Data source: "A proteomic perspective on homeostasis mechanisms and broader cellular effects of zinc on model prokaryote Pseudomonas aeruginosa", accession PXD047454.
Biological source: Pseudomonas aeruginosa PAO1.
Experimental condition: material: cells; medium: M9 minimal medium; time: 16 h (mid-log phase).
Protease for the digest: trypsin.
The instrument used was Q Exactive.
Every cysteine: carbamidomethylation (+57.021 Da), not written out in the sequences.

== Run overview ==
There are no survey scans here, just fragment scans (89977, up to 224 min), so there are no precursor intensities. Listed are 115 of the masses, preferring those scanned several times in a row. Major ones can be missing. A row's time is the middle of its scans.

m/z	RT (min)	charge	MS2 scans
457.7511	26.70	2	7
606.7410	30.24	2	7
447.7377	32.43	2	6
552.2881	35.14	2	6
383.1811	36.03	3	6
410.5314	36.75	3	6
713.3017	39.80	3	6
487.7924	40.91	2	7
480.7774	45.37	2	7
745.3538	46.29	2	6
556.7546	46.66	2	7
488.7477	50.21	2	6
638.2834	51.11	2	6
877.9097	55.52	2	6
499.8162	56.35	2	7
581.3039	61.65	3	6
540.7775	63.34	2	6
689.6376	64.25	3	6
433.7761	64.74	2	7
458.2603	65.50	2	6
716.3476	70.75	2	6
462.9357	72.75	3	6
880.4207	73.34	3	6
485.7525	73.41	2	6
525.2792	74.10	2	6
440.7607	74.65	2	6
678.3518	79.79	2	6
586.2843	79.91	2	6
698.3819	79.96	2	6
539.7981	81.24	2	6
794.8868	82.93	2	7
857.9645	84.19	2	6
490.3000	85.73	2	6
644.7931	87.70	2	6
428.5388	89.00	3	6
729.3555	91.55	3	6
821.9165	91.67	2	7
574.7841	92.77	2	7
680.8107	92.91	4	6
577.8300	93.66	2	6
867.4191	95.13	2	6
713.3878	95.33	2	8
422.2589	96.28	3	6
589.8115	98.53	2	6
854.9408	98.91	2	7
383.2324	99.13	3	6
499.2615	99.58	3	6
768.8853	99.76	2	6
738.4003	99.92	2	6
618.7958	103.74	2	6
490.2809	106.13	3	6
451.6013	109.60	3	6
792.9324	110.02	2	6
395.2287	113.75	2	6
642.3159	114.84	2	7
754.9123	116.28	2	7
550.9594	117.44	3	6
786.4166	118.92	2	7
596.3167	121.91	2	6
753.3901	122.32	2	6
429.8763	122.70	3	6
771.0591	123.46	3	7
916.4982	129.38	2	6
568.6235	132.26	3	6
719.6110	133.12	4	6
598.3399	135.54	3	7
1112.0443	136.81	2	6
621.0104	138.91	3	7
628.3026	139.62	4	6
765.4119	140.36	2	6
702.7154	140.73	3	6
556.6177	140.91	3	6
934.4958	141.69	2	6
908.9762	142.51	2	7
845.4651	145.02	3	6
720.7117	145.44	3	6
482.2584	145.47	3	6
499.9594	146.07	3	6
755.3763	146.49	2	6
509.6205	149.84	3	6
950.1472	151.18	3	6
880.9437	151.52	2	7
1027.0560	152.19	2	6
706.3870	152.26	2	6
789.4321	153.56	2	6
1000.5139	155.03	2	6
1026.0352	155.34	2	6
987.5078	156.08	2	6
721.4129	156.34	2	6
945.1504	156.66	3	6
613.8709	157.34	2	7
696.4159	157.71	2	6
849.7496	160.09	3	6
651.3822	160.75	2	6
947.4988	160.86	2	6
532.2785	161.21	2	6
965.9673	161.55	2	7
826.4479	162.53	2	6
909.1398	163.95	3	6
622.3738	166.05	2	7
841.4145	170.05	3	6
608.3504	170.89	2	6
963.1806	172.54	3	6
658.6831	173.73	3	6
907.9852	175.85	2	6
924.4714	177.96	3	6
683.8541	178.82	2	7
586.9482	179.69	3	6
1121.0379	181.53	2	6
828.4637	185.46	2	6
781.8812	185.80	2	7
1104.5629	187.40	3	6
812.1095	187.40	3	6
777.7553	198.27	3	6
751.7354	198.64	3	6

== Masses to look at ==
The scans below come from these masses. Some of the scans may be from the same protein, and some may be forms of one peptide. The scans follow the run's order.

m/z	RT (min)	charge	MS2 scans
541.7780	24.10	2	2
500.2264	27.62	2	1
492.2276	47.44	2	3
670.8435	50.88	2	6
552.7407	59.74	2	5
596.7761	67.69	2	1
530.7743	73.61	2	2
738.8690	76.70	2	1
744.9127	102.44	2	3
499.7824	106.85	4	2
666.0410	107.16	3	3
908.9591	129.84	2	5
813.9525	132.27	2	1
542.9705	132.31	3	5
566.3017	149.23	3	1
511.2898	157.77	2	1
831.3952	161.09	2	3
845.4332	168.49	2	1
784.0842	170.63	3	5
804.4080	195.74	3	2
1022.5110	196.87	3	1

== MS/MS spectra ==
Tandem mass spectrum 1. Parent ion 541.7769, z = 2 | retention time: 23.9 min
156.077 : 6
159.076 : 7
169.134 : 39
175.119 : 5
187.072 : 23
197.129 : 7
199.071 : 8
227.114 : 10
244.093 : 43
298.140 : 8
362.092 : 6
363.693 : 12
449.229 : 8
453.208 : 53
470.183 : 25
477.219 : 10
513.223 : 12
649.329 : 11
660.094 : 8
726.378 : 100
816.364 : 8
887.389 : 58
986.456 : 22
Identified fragments:
- y6, 726.378
- y6^2, 363.693
- b2, 187.072
- b3, 244.093
- a2, 159.076
Sequence: DAGIPPEQQK
Certainty: 70%
From: Aminoacyl-transfer RNA synthetases class-II family profile domain-containing protein (ALP65_00802, A0A3M5D8T5), if the peptide is right

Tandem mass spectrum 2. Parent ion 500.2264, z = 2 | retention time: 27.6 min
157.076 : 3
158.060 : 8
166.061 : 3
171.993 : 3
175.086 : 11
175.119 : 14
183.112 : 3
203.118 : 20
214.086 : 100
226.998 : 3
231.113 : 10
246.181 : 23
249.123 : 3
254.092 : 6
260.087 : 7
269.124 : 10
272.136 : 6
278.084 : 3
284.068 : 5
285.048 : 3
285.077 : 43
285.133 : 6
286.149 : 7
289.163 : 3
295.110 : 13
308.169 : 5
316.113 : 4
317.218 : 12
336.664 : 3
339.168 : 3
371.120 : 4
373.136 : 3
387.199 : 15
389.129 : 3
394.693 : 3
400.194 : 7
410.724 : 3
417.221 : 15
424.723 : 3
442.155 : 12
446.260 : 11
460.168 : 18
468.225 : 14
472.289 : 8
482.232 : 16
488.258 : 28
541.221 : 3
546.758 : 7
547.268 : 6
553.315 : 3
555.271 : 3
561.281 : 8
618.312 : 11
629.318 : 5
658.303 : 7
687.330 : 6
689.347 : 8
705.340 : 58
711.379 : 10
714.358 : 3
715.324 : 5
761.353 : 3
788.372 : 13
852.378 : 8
Identified fragments:
- y2, 246.181
- y3, 317.218
- y4, 446.260
- y5, 561.281
- y6, 618.312
- y7, 705.340
- y8, 852.378
- b2, 295.110
- y7-H2O, 687.330
- y8-CH4SO, 788.372
- b2-CH4SO, 231.113
- parent-CH4SO^2, 468.225
- int. SGD, 260.087
- int. DEA, 316.113
- int. GDEA, 373.136
- int. SGDE, 389.129
Sequence: FM(+15.99)SGDEAVK
Certainty: 99%
From: ATP-dependent Clp protease proteolytic subunit 1 (clpP1, Q9I2U1)

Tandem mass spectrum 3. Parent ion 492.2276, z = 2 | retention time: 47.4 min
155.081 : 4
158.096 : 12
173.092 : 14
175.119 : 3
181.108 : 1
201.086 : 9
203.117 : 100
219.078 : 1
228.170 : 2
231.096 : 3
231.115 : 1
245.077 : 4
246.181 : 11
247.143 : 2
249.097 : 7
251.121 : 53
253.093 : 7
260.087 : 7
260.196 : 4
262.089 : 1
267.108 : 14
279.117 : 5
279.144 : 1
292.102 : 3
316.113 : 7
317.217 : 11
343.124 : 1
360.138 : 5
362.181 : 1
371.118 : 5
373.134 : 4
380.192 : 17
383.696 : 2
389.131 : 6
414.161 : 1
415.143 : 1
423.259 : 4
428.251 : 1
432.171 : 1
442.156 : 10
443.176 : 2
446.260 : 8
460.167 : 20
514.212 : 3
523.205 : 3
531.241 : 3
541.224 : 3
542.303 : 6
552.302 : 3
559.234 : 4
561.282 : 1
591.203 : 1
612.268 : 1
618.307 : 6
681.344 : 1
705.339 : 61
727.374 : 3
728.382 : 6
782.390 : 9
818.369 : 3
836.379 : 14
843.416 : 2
Compared with scan 2, this peptide measures about 16.00 Da lighter. Shared peaks include that scan's y2, y3, y4, y5, y6 and y7. Shifted by that mass: that scan's b2 to 279.117, y8 to 836.379.
Identified fragments:
- y2, 246.181
- y3, 317.217
- y4, 446.260
- y5, 561.282
- y6, 618.307
- y7, 705.339
- y8, 836.379
- b2, 279.117
- y2-H2O, 228.170
- y4-H2O, 428.251
- y8-H2O, 818.369
- a2, 251.121
- int. SGD, 260.087
- int. DEA, 316.113
- int. GDEA, 373.134
- int. SGDE, 389.131
Sequence: FMSGDEAVK
Certainty: 99%
From: ATP-dependent Clp protease proteolytic subunit 1 (clpP1, Q9I2U1)

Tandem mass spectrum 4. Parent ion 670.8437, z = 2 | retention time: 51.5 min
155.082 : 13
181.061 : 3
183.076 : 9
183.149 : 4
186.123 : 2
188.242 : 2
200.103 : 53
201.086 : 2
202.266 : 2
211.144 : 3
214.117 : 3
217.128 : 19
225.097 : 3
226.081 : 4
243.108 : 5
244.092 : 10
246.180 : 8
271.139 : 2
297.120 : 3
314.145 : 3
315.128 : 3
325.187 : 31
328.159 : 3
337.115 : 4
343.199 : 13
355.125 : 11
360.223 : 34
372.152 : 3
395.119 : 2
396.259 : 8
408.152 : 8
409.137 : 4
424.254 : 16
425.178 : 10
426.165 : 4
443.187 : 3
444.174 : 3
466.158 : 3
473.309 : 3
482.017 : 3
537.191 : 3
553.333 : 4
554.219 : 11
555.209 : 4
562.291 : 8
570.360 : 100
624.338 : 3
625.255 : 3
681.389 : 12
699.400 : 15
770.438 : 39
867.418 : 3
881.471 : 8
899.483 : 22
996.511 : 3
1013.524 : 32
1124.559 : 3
Identified fragments:
- y2, 246.180
- y3, 360.223
- y4, 473.309
- y5, 570.360
- y6, 699.400
- y7, 770.438
- y8, 899.483
- y9, 1013.524
- b3, 200.103
- b4, 328.159
- y3-NH3, 343.199
- y5-NH3, 553.333
- y6-H2O, 681.389
- y8-H2O, 881.471
- y10-NH3, 1124.559
- y10-H2O^2, 562.291
- b5-NH3, 425.178
- b6-NH3, 554.219
- b7-NH3, 625.255
- int. EA-H2O, 183.076
- int. PI-CO, 183.149
- int. NV-CO, 186.123
- int. EA, 201.086
- int. PI, 211.144
- int. NV, 214.117
- int. NE-H2O, 226.081
- int. QN, 243.108
- int. NE, 244.092
- int. AAQ, 271.139
- int. NEA-H2O, 297.120
- int. AQN, 314.145
- int. NEA, 315.128
- int. PIN, 325.187
- int. QNE, 372.152
- int. PINV, 424.254
- int. AQNE, 443.187
- int. NEAE, 444.174
Sequence: GAAQNEAEPINVK
Certainty: 99%
From: NADH-quinone oxidoreductase subunit I (nuoI, Q9I0J4)

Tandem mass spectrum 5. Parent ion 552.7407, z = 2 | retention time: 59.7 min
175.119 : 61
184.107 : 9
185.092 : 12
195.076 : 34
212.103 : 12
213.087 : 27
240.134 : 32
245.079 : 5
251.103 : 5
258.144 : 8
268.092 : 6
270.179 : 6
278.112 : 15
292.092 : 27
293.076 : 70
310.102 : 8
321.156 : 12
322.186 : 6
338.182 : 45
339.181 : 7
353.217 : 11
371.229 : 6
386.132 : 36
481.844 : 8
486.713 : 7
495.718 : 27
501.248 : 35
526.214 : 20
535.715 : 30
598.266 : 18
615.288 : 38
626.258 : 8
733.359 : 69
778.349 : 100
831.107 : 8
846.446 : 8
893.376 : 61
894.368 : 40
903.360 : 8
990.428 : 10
Identified fragments:
- y1, 175.119
- y2, 338.182
- y3, 501.248
- y4, 615.288
- y5, 778.349
- y6, 893.376
- y7, 990.428
- y7^2, 495.718
- b2, 212.103
- y2-NH3, 321.156
- y4-NH3, 598.266
- y7-H2O^2, 486.713
- b2-NH3, 195.076
- b3-NH3, 310.102
- a2, 184.107
- int. PD-CO, 185.092
- int. PD, 213.087
- int. YN, 278.112
Sequence: NPDYNYYR
Certainty: 99%
From: NADH-quinone oxidoreductase subunit I (nuoI, Q9I0J4)

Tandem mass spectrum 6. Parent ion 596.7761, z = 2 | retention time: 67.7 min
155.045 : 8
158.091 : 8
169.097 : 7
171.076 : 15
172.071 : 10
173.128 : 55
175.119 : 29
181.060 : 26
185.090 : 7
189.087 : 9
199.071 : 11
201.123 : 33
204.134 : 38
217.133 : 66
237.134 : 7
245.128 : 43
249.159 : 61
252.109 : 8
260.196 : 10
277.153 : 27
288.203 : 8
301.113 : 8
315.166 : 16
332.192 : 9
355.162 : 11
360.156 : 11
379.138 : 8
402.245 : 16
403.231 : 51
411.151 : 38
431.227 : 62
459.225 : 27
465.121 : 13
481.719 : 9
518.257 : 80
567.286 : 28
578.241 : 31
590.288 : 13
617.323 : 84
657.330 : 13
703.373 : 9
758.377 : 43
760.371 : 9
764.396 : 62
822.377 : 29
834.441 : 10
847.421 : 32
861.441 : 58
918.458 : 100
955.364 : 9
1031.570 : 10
Identified fragments:
- y2, 204.134
- y3, 332.192
- y4, 403.231
- y5, 518.257
- y6, 617.323
- y7, 764.396
- y8, 861.441
- y8^2, 431.227
- y3-NH3, 315.166
- b2-H2O, 199.071
- b4-H2O, 411.151
- a2, 189.087
- int. DPF, 360.156
- int. DPFV, 459.225
Sequence: ESDPFVDAQGK
Certainty: 99%
From: DUF4870 domain-containing protein (PA5333, Q9HTM4)

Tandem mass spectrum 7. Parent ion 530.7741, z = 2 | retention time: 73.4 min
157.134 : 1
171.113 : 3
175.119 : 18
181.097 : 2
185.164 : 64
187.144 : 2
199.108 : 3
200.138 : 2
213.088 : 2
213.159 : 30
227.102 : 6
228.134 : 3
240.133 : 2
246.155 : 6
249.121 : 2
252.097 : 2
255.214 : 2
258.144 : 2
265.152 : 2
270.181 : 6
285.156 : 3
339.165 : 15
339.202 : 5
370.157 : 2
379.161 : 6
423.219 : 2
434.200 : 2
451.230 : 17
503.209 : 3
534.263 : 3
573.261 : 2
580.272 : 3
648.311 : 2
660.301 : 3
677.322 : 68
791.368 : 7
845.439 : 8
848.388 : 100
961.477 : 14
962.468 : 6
Identified fragments:
- y1, 175.119
- y3, 451.230
- y4, 580.272
- y5, 677.322
- y5^2, 339.165
- y6, 791.368
- y7, 848.388
- y8, 961.477
- b2, 213.159
- b3, 270.181
- y3-NH3, 434.200
- y5-NH3, 660.301
- a2, 185.164
- int. LG, 171.113
- int. PE-CO, 199.108
- int. PE, 227.102
- int. LGN, 285.156
- int. PEFE, 503.209
Sequence: VLGNPEFER
Certainty: 99%
From: Aminoacyl-transfer RNA synthetases class-II family profile domain-containing protein (ALP65_00802, A0A3M5D8T5)

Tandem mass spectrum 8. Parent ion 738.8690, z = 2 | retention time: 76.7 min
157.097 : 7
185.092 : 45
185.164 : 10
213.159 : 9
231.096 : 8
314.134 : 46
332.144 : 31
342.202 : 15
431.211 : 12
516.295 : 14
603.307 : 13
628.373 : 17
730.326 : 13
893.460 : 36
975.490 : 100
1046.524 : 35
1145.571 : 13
Identified fragments:
- y5, 603.307
- y8, 975.490
- y9, 1046.524
- b3, 332.144
- b4, 431.211
- b2-H2O, 185.092
- b3-H2O, 314.134
- int. TE, 231.096
Sequence: TTEVAPFQDNQVK
Certainty: 90%
From: TonB3 (tonB3, Q9I698)

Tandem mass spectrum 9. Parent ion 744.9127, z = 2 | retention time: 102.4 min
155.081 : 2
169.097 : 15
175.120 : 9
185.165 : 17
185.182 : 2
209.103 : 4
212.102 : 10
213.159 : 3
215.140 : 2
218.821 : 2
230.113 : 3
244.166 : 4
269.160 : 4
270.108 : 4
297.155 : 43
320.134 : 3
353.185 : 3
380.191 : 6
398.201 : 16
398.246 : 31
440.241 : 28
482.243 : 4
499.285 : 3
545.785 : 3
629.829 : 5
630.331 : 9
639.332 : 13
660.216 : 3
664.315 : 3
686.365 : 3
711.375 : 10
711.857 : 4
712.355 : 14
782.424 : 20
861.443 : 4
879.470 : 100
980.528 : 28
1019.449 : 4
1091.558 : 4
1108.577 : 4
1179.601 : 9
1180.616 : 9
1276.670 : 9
Identified fragments:
- y2, 244.166
- y4, 398.246
- y5, 499.285
- y7, 782.424
- y8, 879.470
- y8^2, 440.241
- y9, 980.528
- y10, 1108.577
- y11, 1179.601
- y12, 1276.670
- b2, 213.159
- y9-NH3^2, 482.243
- y10-NH3, 1091.558
- y10-H2O^2, 545.785
- y12-H2O^2, 629.829
- y12-NH3^2, 630.331
- a2, 185.165
- int. PG, 155.081
- int. PA, 169.097
- int. QT-H2O, 212.102
- int. QT, 230.113
- int. PAQ, 297.155
- int. TPGP, 353.185
- int. PAQT, 398.201
Sequence: LVPAQTPPWTPGPK
Certainty: 99%
From: Aminoacyl-transfer RNA synthetases class-II family profile domain-containing protein (ALP65_00802, A0A3M5D8T5)

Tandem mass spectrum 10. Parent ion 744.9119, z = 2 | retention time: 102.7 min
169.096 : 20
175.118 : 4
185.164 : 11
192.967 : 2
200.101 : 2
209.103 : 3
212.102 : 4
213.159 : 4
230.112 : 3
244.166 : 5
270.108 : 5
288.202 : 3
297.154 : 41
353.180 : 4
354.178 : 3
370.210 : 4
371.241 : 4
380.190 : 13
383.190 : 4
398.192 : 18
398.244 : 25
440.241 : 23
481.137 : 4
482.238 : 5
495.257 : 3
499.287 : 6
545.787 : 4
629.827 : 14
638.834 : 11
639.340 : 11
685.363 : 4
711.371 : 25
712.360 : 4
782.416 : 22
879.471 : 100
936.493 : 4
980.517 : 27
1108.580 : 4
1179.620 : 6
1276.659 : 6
The same precursor as scan 9 and at about the same time. Recurring here: scan 9's y5, y7, y8, y8^2, y9, y10, y11 and y12.
Identified fragments:
- y2, 244.166
- y4, 398.244
- y5, 499.287
- y6, 685.363
- y7, 782.416
- y8, 879.471
- y8^2, 440.241
- y9, 980.517
- y10, 1108.580
- y11, 1179.620
- y12, 1276.659
- y12^2, 638.834
- b2, 213.159
- y10-H2O^2, 545.787
- y12-H2O^2, 629.827
- a2, 185.164
- int. PA, 169.096
- int. AQ, 200.101
- int. QT-H2O, 212.102
- int. QT, 230.112
- int. PAQ, 297.154
- int. TPGP, 353.180
- int. TPPW, 482.238
- int. PAQTP, 495.257
- y12^2 M+1, 639.340
Sequence: LVPAQTPPWTPGPK
Certainty: 99%
From: Aminoacyl-transfer RNA synthetases class-II family profile domain-containing protein (ALP65_00802, A0A3M5D8T5)

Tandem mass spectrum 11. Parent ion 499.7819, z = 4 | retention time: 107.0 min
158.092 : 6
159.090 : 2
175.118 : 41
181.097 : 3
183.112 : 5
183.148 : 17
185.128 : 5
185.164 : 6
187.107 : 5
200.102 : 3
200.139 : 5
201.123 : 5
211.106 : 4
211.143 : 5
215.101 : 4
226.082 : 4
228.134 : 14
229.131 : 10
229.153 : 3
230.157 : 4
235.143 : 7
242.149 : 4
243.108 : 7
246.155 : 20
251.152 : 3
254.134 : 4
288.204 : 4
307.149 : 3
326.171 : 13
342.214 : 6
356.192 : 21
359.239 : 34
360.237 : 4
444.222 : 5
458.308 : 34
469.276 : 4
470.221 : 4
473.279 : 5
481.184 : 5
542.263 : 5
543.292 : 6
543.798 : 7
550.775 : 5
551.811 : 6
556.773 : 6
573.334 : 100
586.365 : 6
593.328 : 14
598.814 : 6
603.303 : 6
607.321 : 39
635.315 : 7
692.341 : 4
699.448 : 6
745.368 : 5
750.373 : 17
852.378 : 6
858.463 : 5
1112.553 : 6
Identified fragments:
- y1, 175.118
- y2, 246.155
- y3, 359.239
- y4, 458.308
- y5, 573.334
- b2, 228.134
- b3, 356.192
- b4, 469.276
- b10^2, 543.292
- b11^2, 607.321
- y1-NH3, 158.092
- y2-NH3, 229.131
- y3-NH3, 342.214
- b2-NH3, 211.106
- b11-NH3^2, 598.814
- a2, 200.139
- int. PL-CO, 183.148
- int. LA, 185.128
- int. DV-CO, 187.107
- int. PL, 211.143
- int. DV, 215.101
- int. QI, 242.149
- int. NQ, 243.108
- int. PLD, 326.171
- b10^2 M+1, 543.798
Sequence: LNQILAHHTGQPLDVIAR
Certainty: 99%
From: ATP-dependent Clp protease proteolytic subunit 1 (clpP1, Q9I2U1)

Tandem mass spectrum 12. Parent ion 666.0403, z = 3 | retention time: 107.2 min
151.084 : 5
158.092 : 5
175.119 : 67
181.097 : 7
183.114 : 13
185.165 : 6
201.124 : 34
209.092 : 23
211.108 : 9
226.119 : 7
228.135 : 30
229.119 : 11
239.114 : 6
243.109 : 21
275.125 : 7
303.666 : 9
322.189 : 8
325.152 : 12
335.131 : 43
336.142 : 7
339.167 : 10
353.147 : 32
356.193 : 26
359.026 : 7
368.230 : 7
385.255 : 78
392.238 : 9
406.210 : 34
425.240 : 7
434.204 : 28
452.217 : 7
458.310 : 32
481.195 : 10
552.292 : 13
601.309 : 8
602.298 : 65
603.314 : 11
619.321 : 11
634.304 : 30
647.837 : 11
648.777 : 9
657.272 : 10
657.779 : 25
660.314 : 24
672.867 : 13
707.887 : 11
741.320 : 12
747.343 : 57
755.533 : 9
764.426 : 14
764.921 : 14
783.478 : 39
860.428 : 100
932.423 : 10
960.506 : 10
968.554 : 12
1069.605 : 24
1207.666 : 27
The same neutral mass as scan 11, at another charge and at about the same time. Recurring here: scan 11's b2, b3, y1 and y4.
Identified fragments:
- y1, 175.119
- y4, 458.310
- y7, 783.478
- y7^2, 392.238
- y9, 968.554
- y10, 1069.605
- y13^2, 707.887
- y14^2, 764.426
- b2, 228.135
- b3, 356.193
- y1-NH3, 158.092
- b2-NH3, 211.108
- b3-NH3, 339.167
- int. LAH, 322.189
- int. PLDV, 425.240
- y14^2 M+1, 764.921
Sequence: LNQILAHHTGQPLDVIAR
Certainty: 99%
From: ATP-dependent Clp protease proteolytic subunit 1 (clpP1, Q9I2U1)

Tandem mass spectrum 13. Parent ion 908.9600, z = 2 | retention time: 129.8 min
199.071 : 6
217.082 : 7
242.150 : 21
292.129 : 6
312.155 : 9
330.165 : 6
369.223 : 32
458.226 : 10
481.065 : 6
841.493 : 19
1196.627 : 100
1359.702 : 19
Identified fragments:
- y3, 369.223
- y7, 841.493
- y10, 1196.627
- y11, 1359.702
- b2, 217.082
- b3, 330.165
- b4, 458.226
- b2-H2O, 199.071
- b3-H2O, 312.155
- int. LQ, 242.150
- int. QY, 292.129
Sequence: DTLQYPEEPVYLPPR
Certainty: 90%
From: NADH-quinone oxidoreductase subunit I (nuoI, Q9I0J4)

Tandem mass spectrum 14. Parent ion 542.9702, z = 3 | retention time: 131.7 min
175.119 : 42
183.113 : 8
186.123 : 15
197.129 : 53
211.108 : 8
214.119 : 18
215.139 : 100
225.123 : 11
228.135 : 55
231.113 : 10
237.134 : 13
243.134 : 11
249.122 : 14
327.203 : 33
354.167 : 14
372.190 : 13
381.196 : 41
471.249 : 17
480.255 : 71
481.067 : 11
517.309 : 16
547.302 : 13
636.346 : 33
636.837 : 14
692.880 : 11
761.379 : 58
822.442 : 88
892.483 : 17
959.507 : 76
Identified fragments:
- y1, 175.119
- y4, 517.309
- y7, 822.442
- y8, 959.507
- y8^2, 480.255
- y11^2, 636.346
- b2, 243.134
- y8-H2O^2, 471.249
- b2-H2O, 225.123
- a2, 215.139
- int. NV-CO, 186.123
- int. NV, 214.119
- int. IN, 228.135
- int. TF-H2O, 231.113
- int. VH, 237.134
- int. TF, 249.122
- int. INV, 327.203
Sequence: EIINVVHGTFTQLR
Certainty: 90%
From: NADH-quinone oxidoreductase subunit I (nuoI, Q9I0J4)

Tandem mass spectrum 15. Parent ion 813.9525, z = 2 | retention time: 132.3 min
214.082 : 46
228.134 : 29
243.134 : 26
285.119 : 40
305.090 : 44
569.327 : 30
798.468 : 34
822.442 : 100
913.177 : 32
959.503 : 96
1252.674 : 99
The same neutral mass as scan 14, in a different charge state. The peaks in common include that scan's b2, y7 and y8.
Identified fragments:
- y7, 822.442
- y8, 959.503
- b2, 243.134
- b5, 569.327
- int. IN, 228.134
Sequence: EIINVVHGTFTQLR
Certainty: 90%
From: NADH-quinone oxidoreductase subunit I (nuoI, Q9I0J4)

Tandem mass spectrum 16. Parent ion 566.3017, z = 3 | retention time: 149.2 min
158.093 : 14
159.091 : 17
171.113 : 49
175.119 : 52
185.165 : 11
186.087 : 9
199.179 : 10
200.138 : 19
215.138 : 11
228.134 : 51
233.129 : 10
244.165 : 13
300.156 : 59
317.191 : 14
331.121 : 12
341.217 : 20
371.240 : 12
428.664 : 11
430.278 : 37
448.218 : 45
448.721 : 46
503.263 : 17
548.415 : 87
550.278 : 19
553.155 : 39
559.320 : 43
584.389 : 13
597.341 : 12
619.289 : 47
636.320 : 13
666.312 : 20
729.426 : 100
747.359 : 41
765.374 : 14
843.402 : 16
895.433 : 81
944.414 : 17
Identified fragments: none made
Sequence: unidentified

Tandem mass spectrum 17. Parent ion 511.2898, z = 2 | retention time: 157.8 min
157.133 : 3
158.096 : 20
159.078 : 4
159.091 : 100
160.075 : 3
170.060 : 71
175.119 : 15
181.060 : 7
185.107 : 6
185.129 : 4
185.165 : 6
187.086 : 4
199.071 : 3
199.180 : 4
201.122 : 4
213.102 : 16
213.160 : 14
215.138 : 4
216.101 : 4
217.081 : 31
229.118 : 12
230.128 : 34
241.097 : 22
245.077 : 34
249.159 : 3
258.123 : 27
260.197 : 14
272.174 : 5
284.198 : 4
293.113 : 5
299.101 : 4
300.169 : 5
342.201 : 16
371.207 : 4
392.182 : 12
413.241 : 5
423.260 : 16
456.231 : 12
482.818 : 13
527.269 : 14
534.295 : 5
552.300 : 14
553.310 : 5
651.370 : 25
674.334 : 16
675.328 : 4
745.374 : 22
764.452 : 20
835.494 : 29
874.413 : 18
Identified fragments:
- y2, 260.197
- y3, 423.260
- y4, 552.300
- y5, 651.370
- y6, 764.452
- y7, 835.494
- b2, 258.123
- b3, 371.207
- y4-H2O, 534.295
- a2, 230.128
- int. ALV, 284.198
- int. LVE, 342.201
- int. VEY, 392.182
- int. ALVE, 413.241
- imm W, 159.091
Sequence: WALVEYLK
Certainty: 99%
From: Aminoacyl-transfer RNA synthetases class-II family profile domain-containing protein (ALP65_00802, A0A3M5D8T5)
Probably mixed in: DEILWEAFASGHR (3+, m/z 510.92): y1 175.119, b2 245.077, y4 456.231, y5 527.269, y6 674.334, y7 745.374, y8 874.413

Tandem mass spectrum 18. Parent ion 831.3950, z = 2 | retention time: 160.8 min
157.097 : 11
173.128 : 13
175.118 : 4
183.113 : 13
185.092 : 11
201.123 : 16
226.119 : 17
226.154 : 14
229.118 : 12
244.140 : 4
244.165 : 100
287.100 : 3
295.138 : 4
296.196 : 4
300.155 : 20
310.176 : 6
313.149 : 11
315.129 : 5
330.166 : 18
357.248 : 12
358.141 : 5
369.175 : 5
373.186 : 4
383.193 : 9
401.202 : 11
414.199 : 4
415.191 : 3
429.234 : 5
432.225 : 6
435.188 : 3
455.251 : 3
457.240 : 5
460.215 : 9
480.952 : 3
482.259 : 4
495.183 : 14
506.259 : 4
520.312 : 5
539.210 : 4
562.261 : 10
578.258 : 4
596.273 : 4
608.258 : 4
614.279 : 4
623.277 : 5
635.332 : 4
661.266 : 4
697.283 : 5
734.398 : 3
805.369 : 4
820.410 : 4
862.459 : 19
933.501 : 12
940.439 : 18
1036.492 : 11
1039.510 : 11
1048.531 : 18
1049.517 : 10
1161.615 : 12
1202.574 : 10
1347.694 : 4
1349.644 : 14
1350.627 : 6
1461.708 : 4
Identified fragments:
- y2, 244.165
- y4, 506.259
- y8, 940.439
- y9, 1039.510
- y10, 1202.574
- y11, 1349.644
- b2, 185.092
- b3, 313.149
- b4, 460.215
- b5, 623.277
- y2-H2O, 226.154
- b3-H2O, 295.138
- a2, 157.097
- a4, 432.225
- int. PQF, 373.186
- int. GTFE, 435.188
- int. FEFD, 539.210
Sequence: SPQFYVGTFEFDPK
Certainty: 99%
From: Aminoacyl-transfer RNA synthetases class-II family profile domain-containing protein (ALP65_00802, A0A3M5D8T5)
Probably mixed in: VTLDALDAGAVDYLPK (2+, m/z 830.94): b2 201.123, y3 357.248, b4 429.234, y4 520.312, y8 862.459, y9 933.501, y10 1048.531, y11 1161.615

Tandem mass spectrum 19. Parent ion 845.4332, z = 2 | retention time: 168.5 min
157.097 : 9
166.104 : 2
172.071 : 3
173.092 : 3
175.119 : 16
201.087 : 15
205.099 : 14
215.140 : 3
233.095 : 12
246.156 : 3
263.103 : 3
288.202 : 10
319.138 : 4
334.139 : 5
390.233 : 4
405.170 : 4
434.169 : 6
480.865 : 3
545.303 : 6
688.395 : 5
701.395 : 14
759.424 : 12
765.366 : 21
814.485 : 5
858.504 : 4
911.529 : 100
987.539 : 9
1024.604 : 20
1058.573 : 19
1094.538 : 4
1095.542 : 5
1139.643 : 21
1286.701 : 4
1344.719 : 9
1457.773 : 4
Identified fragments:
- y1, 175.119
- y2, 288.202
- y4, 545.303
- y6, 701.395
- y7, 814.485
- y8, 911.529
- y9, 1024.604
- y10, 1139.643
- y11, 1286.701
- y13, 1457.773
- b2, 233.095
- a2, 205.099
- a3, 319.138
- int. GV, 157.097
- int. NG, 172.071
- int. FD, 263.103
- int. NGFD, 434.169
Sequence: TMNGFDLPIGVQELR
Certainty: 99%
From: Aminoacyl-transfer RNA synthetases class-II family profile domain-containing protein (ALP65_00802, A0A3M5D8T5)
Probably mixed in: AEVDFAAEVAAQVAATK (2+, m/z 845.94): b2 201.087, y4 390.233, y7 688.395, y9 858.504, y10 987.539

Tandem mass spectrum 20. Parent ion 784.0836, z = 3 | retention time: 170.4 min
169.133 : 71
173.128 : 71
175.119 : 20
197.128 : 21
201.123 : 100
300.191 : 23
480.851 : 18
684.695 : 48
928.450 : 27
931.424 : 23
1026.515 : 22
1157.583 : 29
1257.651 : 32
Identified fragments:
- y1, 175.119
- y7, 931.424
- y9, 1157.583
- b2, 201.123
- b3, 300.191
- a2, 173.128
- int. VP-CO, 169.133
- int. VP, 197.128
Sequence: SLVPVADQNGIVLLDHDEFIR
Certainty: 90%
From: Probable acyl-CoA thiolase (PA1736, Q9I301)

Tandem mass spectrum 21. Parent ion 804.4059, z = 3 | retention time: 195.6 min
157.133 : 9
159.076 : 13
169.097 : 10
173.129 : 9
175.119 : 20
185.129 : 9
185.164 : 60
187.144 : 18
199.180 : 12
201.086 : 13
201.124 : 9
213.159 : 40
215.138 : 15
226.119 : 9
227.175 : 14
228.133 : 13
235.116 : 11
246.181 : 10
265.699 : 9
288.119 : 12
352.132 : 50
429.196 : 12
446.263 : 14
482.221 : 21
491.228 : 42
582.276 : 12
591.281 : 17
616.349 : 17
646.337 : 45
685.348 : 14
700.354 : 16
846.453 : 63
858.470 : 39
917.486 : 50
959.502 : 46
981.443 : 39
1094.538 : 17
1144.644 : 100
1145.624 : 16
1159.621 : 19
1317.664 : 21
Identified fragments:
- y4, 446.263
- y6, 646.337
- y8, 846.453
- y9, 917.486
- y11, 1159.621
- y13, 1317.664
- b2, 169.097
- b9, 981.443
- b9^2, 491.228
- b10, 1094.538
- b11^2, 591.281
- y2-NH3, 201.124
- b9-H2O^2, 482.221
- b11-H2O^2, 582.276
- int. SAE, 288.119
- int. LEAD, 429.196
Sequence: PAPHFDSTQLSAEIASLEADLAK
Certainty: 90%
From: TonB3 (tonB3, Q9I698)

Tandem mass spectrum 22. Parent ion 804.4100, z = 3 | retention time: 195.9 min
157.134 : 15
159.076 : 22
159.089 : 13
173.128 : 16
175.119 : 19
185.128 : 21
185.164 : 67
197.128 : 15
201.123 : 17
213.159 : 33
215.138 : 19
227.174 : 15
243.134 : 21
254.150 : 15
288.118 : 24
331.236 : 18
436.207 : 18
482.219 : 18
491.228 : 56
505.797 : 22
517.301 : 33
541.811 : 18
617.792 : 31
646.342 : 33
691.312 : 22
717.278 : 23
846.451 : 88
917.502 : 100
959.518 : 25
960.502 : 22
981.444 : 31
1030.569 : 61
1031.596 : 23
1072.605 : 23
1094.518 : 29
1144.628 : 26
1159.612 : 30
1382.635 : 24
Same precursor as scan 21 and at about the same time. Shared peaks include that scan's b9, b9^2, b10, y6, y8, y9 and y11.
Identified fragments:
- y3, 331.236
- y5, 517.301
- y6, 646.342
- y8, 846.451
- y9, 917.502
- y10, 1030.569
- y11, 1159.612
- b9, 981.444
- b9^2, 491.228
- b10, 1094.518
- b13^2, 691.312
- y2-NH3, 201.123
- b9-H2O^2, 482.219
- b12-H2O^2, 617.792
- int. IA-CO, 157.134
- int. SA, 159.076
- int. IA, 185.128
- int. EI-CO, 215.138
- int. EI, 243.134
- int. SAE, 288.118
Sequence: PAPHFDSTQLSAEIASLEADLAK
Certainty: 90%
From: TonB3 (tonB3, Q9I698)

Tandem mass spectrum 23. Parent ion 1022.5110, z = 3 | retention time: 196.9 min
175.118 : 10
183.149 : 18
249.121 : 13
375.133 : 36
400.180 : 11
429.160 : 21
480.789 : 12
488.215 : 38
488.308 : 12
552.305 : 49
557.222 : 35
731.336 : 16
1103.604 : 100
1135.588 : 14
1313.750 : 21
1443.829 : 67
Identified fragments: none made
Sequence: unidentified

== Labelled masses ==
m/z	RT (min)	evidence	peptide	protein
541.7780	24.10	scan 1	DAGIPPEQQK (uncertain)	Aminoacyl-transfer RNA synthetases class-II family profile domain-containing protein (A0A3M5D8T5), if the peptide is right
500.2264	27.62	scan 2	FM(+15.99)SGDEAVK	clpP1
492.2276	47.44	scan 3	FMSGDEAVK	clpP1
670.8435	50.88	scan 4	GAAQNEAEPINVK	nuoI
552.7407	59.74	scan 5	NPDYNYYR	nuoI
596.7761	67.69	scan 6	ESDPFVDAQGK	DUF4870 domain-containing protein (Q9HTM4)
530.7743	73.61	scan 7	VLGNPEFER	Aminoacyl-transfer RNA synthetases class-II family profile domain-containing protein (A0A3M5D8T5)
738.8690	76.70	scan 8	TTEVAPFQDNQVK	tonB3
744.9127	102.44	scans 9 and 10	LVPAQTPPWTPGPK	Aminoacyl-transfer RNA synthetases class-II family profile domain-containing protein (A0A3M5D8T5)
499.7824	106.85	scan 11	LNQILAHHTGQPLDVIAR	clpP1
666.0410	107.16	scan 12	LNQILAHHTGQPLDVIAR	clpP1
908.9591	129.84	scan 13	DTLQYPEEPVYLPPR	nuoI
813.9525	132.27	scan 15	EIINVVHGTFTQLR	nuoI
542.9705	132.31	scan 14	EIINVVHGTFTQLR	nuoI
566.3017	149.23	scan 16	not assigned	-
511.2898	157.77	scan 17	WALVEYLK	Aminoacyl-transfer RNA synthetases class-II family profile domain-containing protein (A0A3M5D8T5)
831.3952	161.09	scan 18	SPQFYVGTFEFDPK	Aminoacyl-transfer RNA synthetases class-II family profile domain-containing protein (A0A3M5D8T5)
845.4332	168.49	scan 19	TMNGFDLPIGVQELR	Aminoacyl-transfer RNA synthetases class-II family profile domain-containing protein (A0A3M5D8T5)
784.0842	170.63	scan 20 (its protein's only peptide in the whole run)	SLVPVADQNGIVLLDHDEFIR	Probable acyl-CoA thiolase (Q9I301) (rests on one peptide)
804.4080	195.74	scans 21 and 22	PAPHFDSTQLSAEIASLEADLAK	tonB3
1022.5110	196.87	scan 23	not assigned	-

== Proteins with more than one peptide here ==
- Scans 2, 3, 11 and 12: 2 peptides of ATP-dependent Clp protease proteolytic subunit 1 (clpP1, Q9I2U1). These scans cover residues 166-183 and 190-198 of its 213 residues.
- Scans 4, 5, 13, 14 and 15: 4 peptides of NADH-quinone oxidoreductase subunit I (nuoI, Q9I0J4). These scans cover residues 4-17, 31-45, 147-154 and 166-178 of its 182 residues.
- Scans 7, 9, 10, 17, 18 and 19: 5 peptides of Aminoacyl-transfer RNA synthetases class-II family profile domain-containing protein (ALP65_00802, A0A3M5D8T5). These scans cover residues 376-390, 426-439, 488-504 and 506-519 of its 530 residues. Scan 1 may belong here too.
- Scans 8, 21 and 22: 2 peptides of TonB3 (tonB3, Q9I698). These scans cover residues 113-125 and 171-193 of its 319 residues.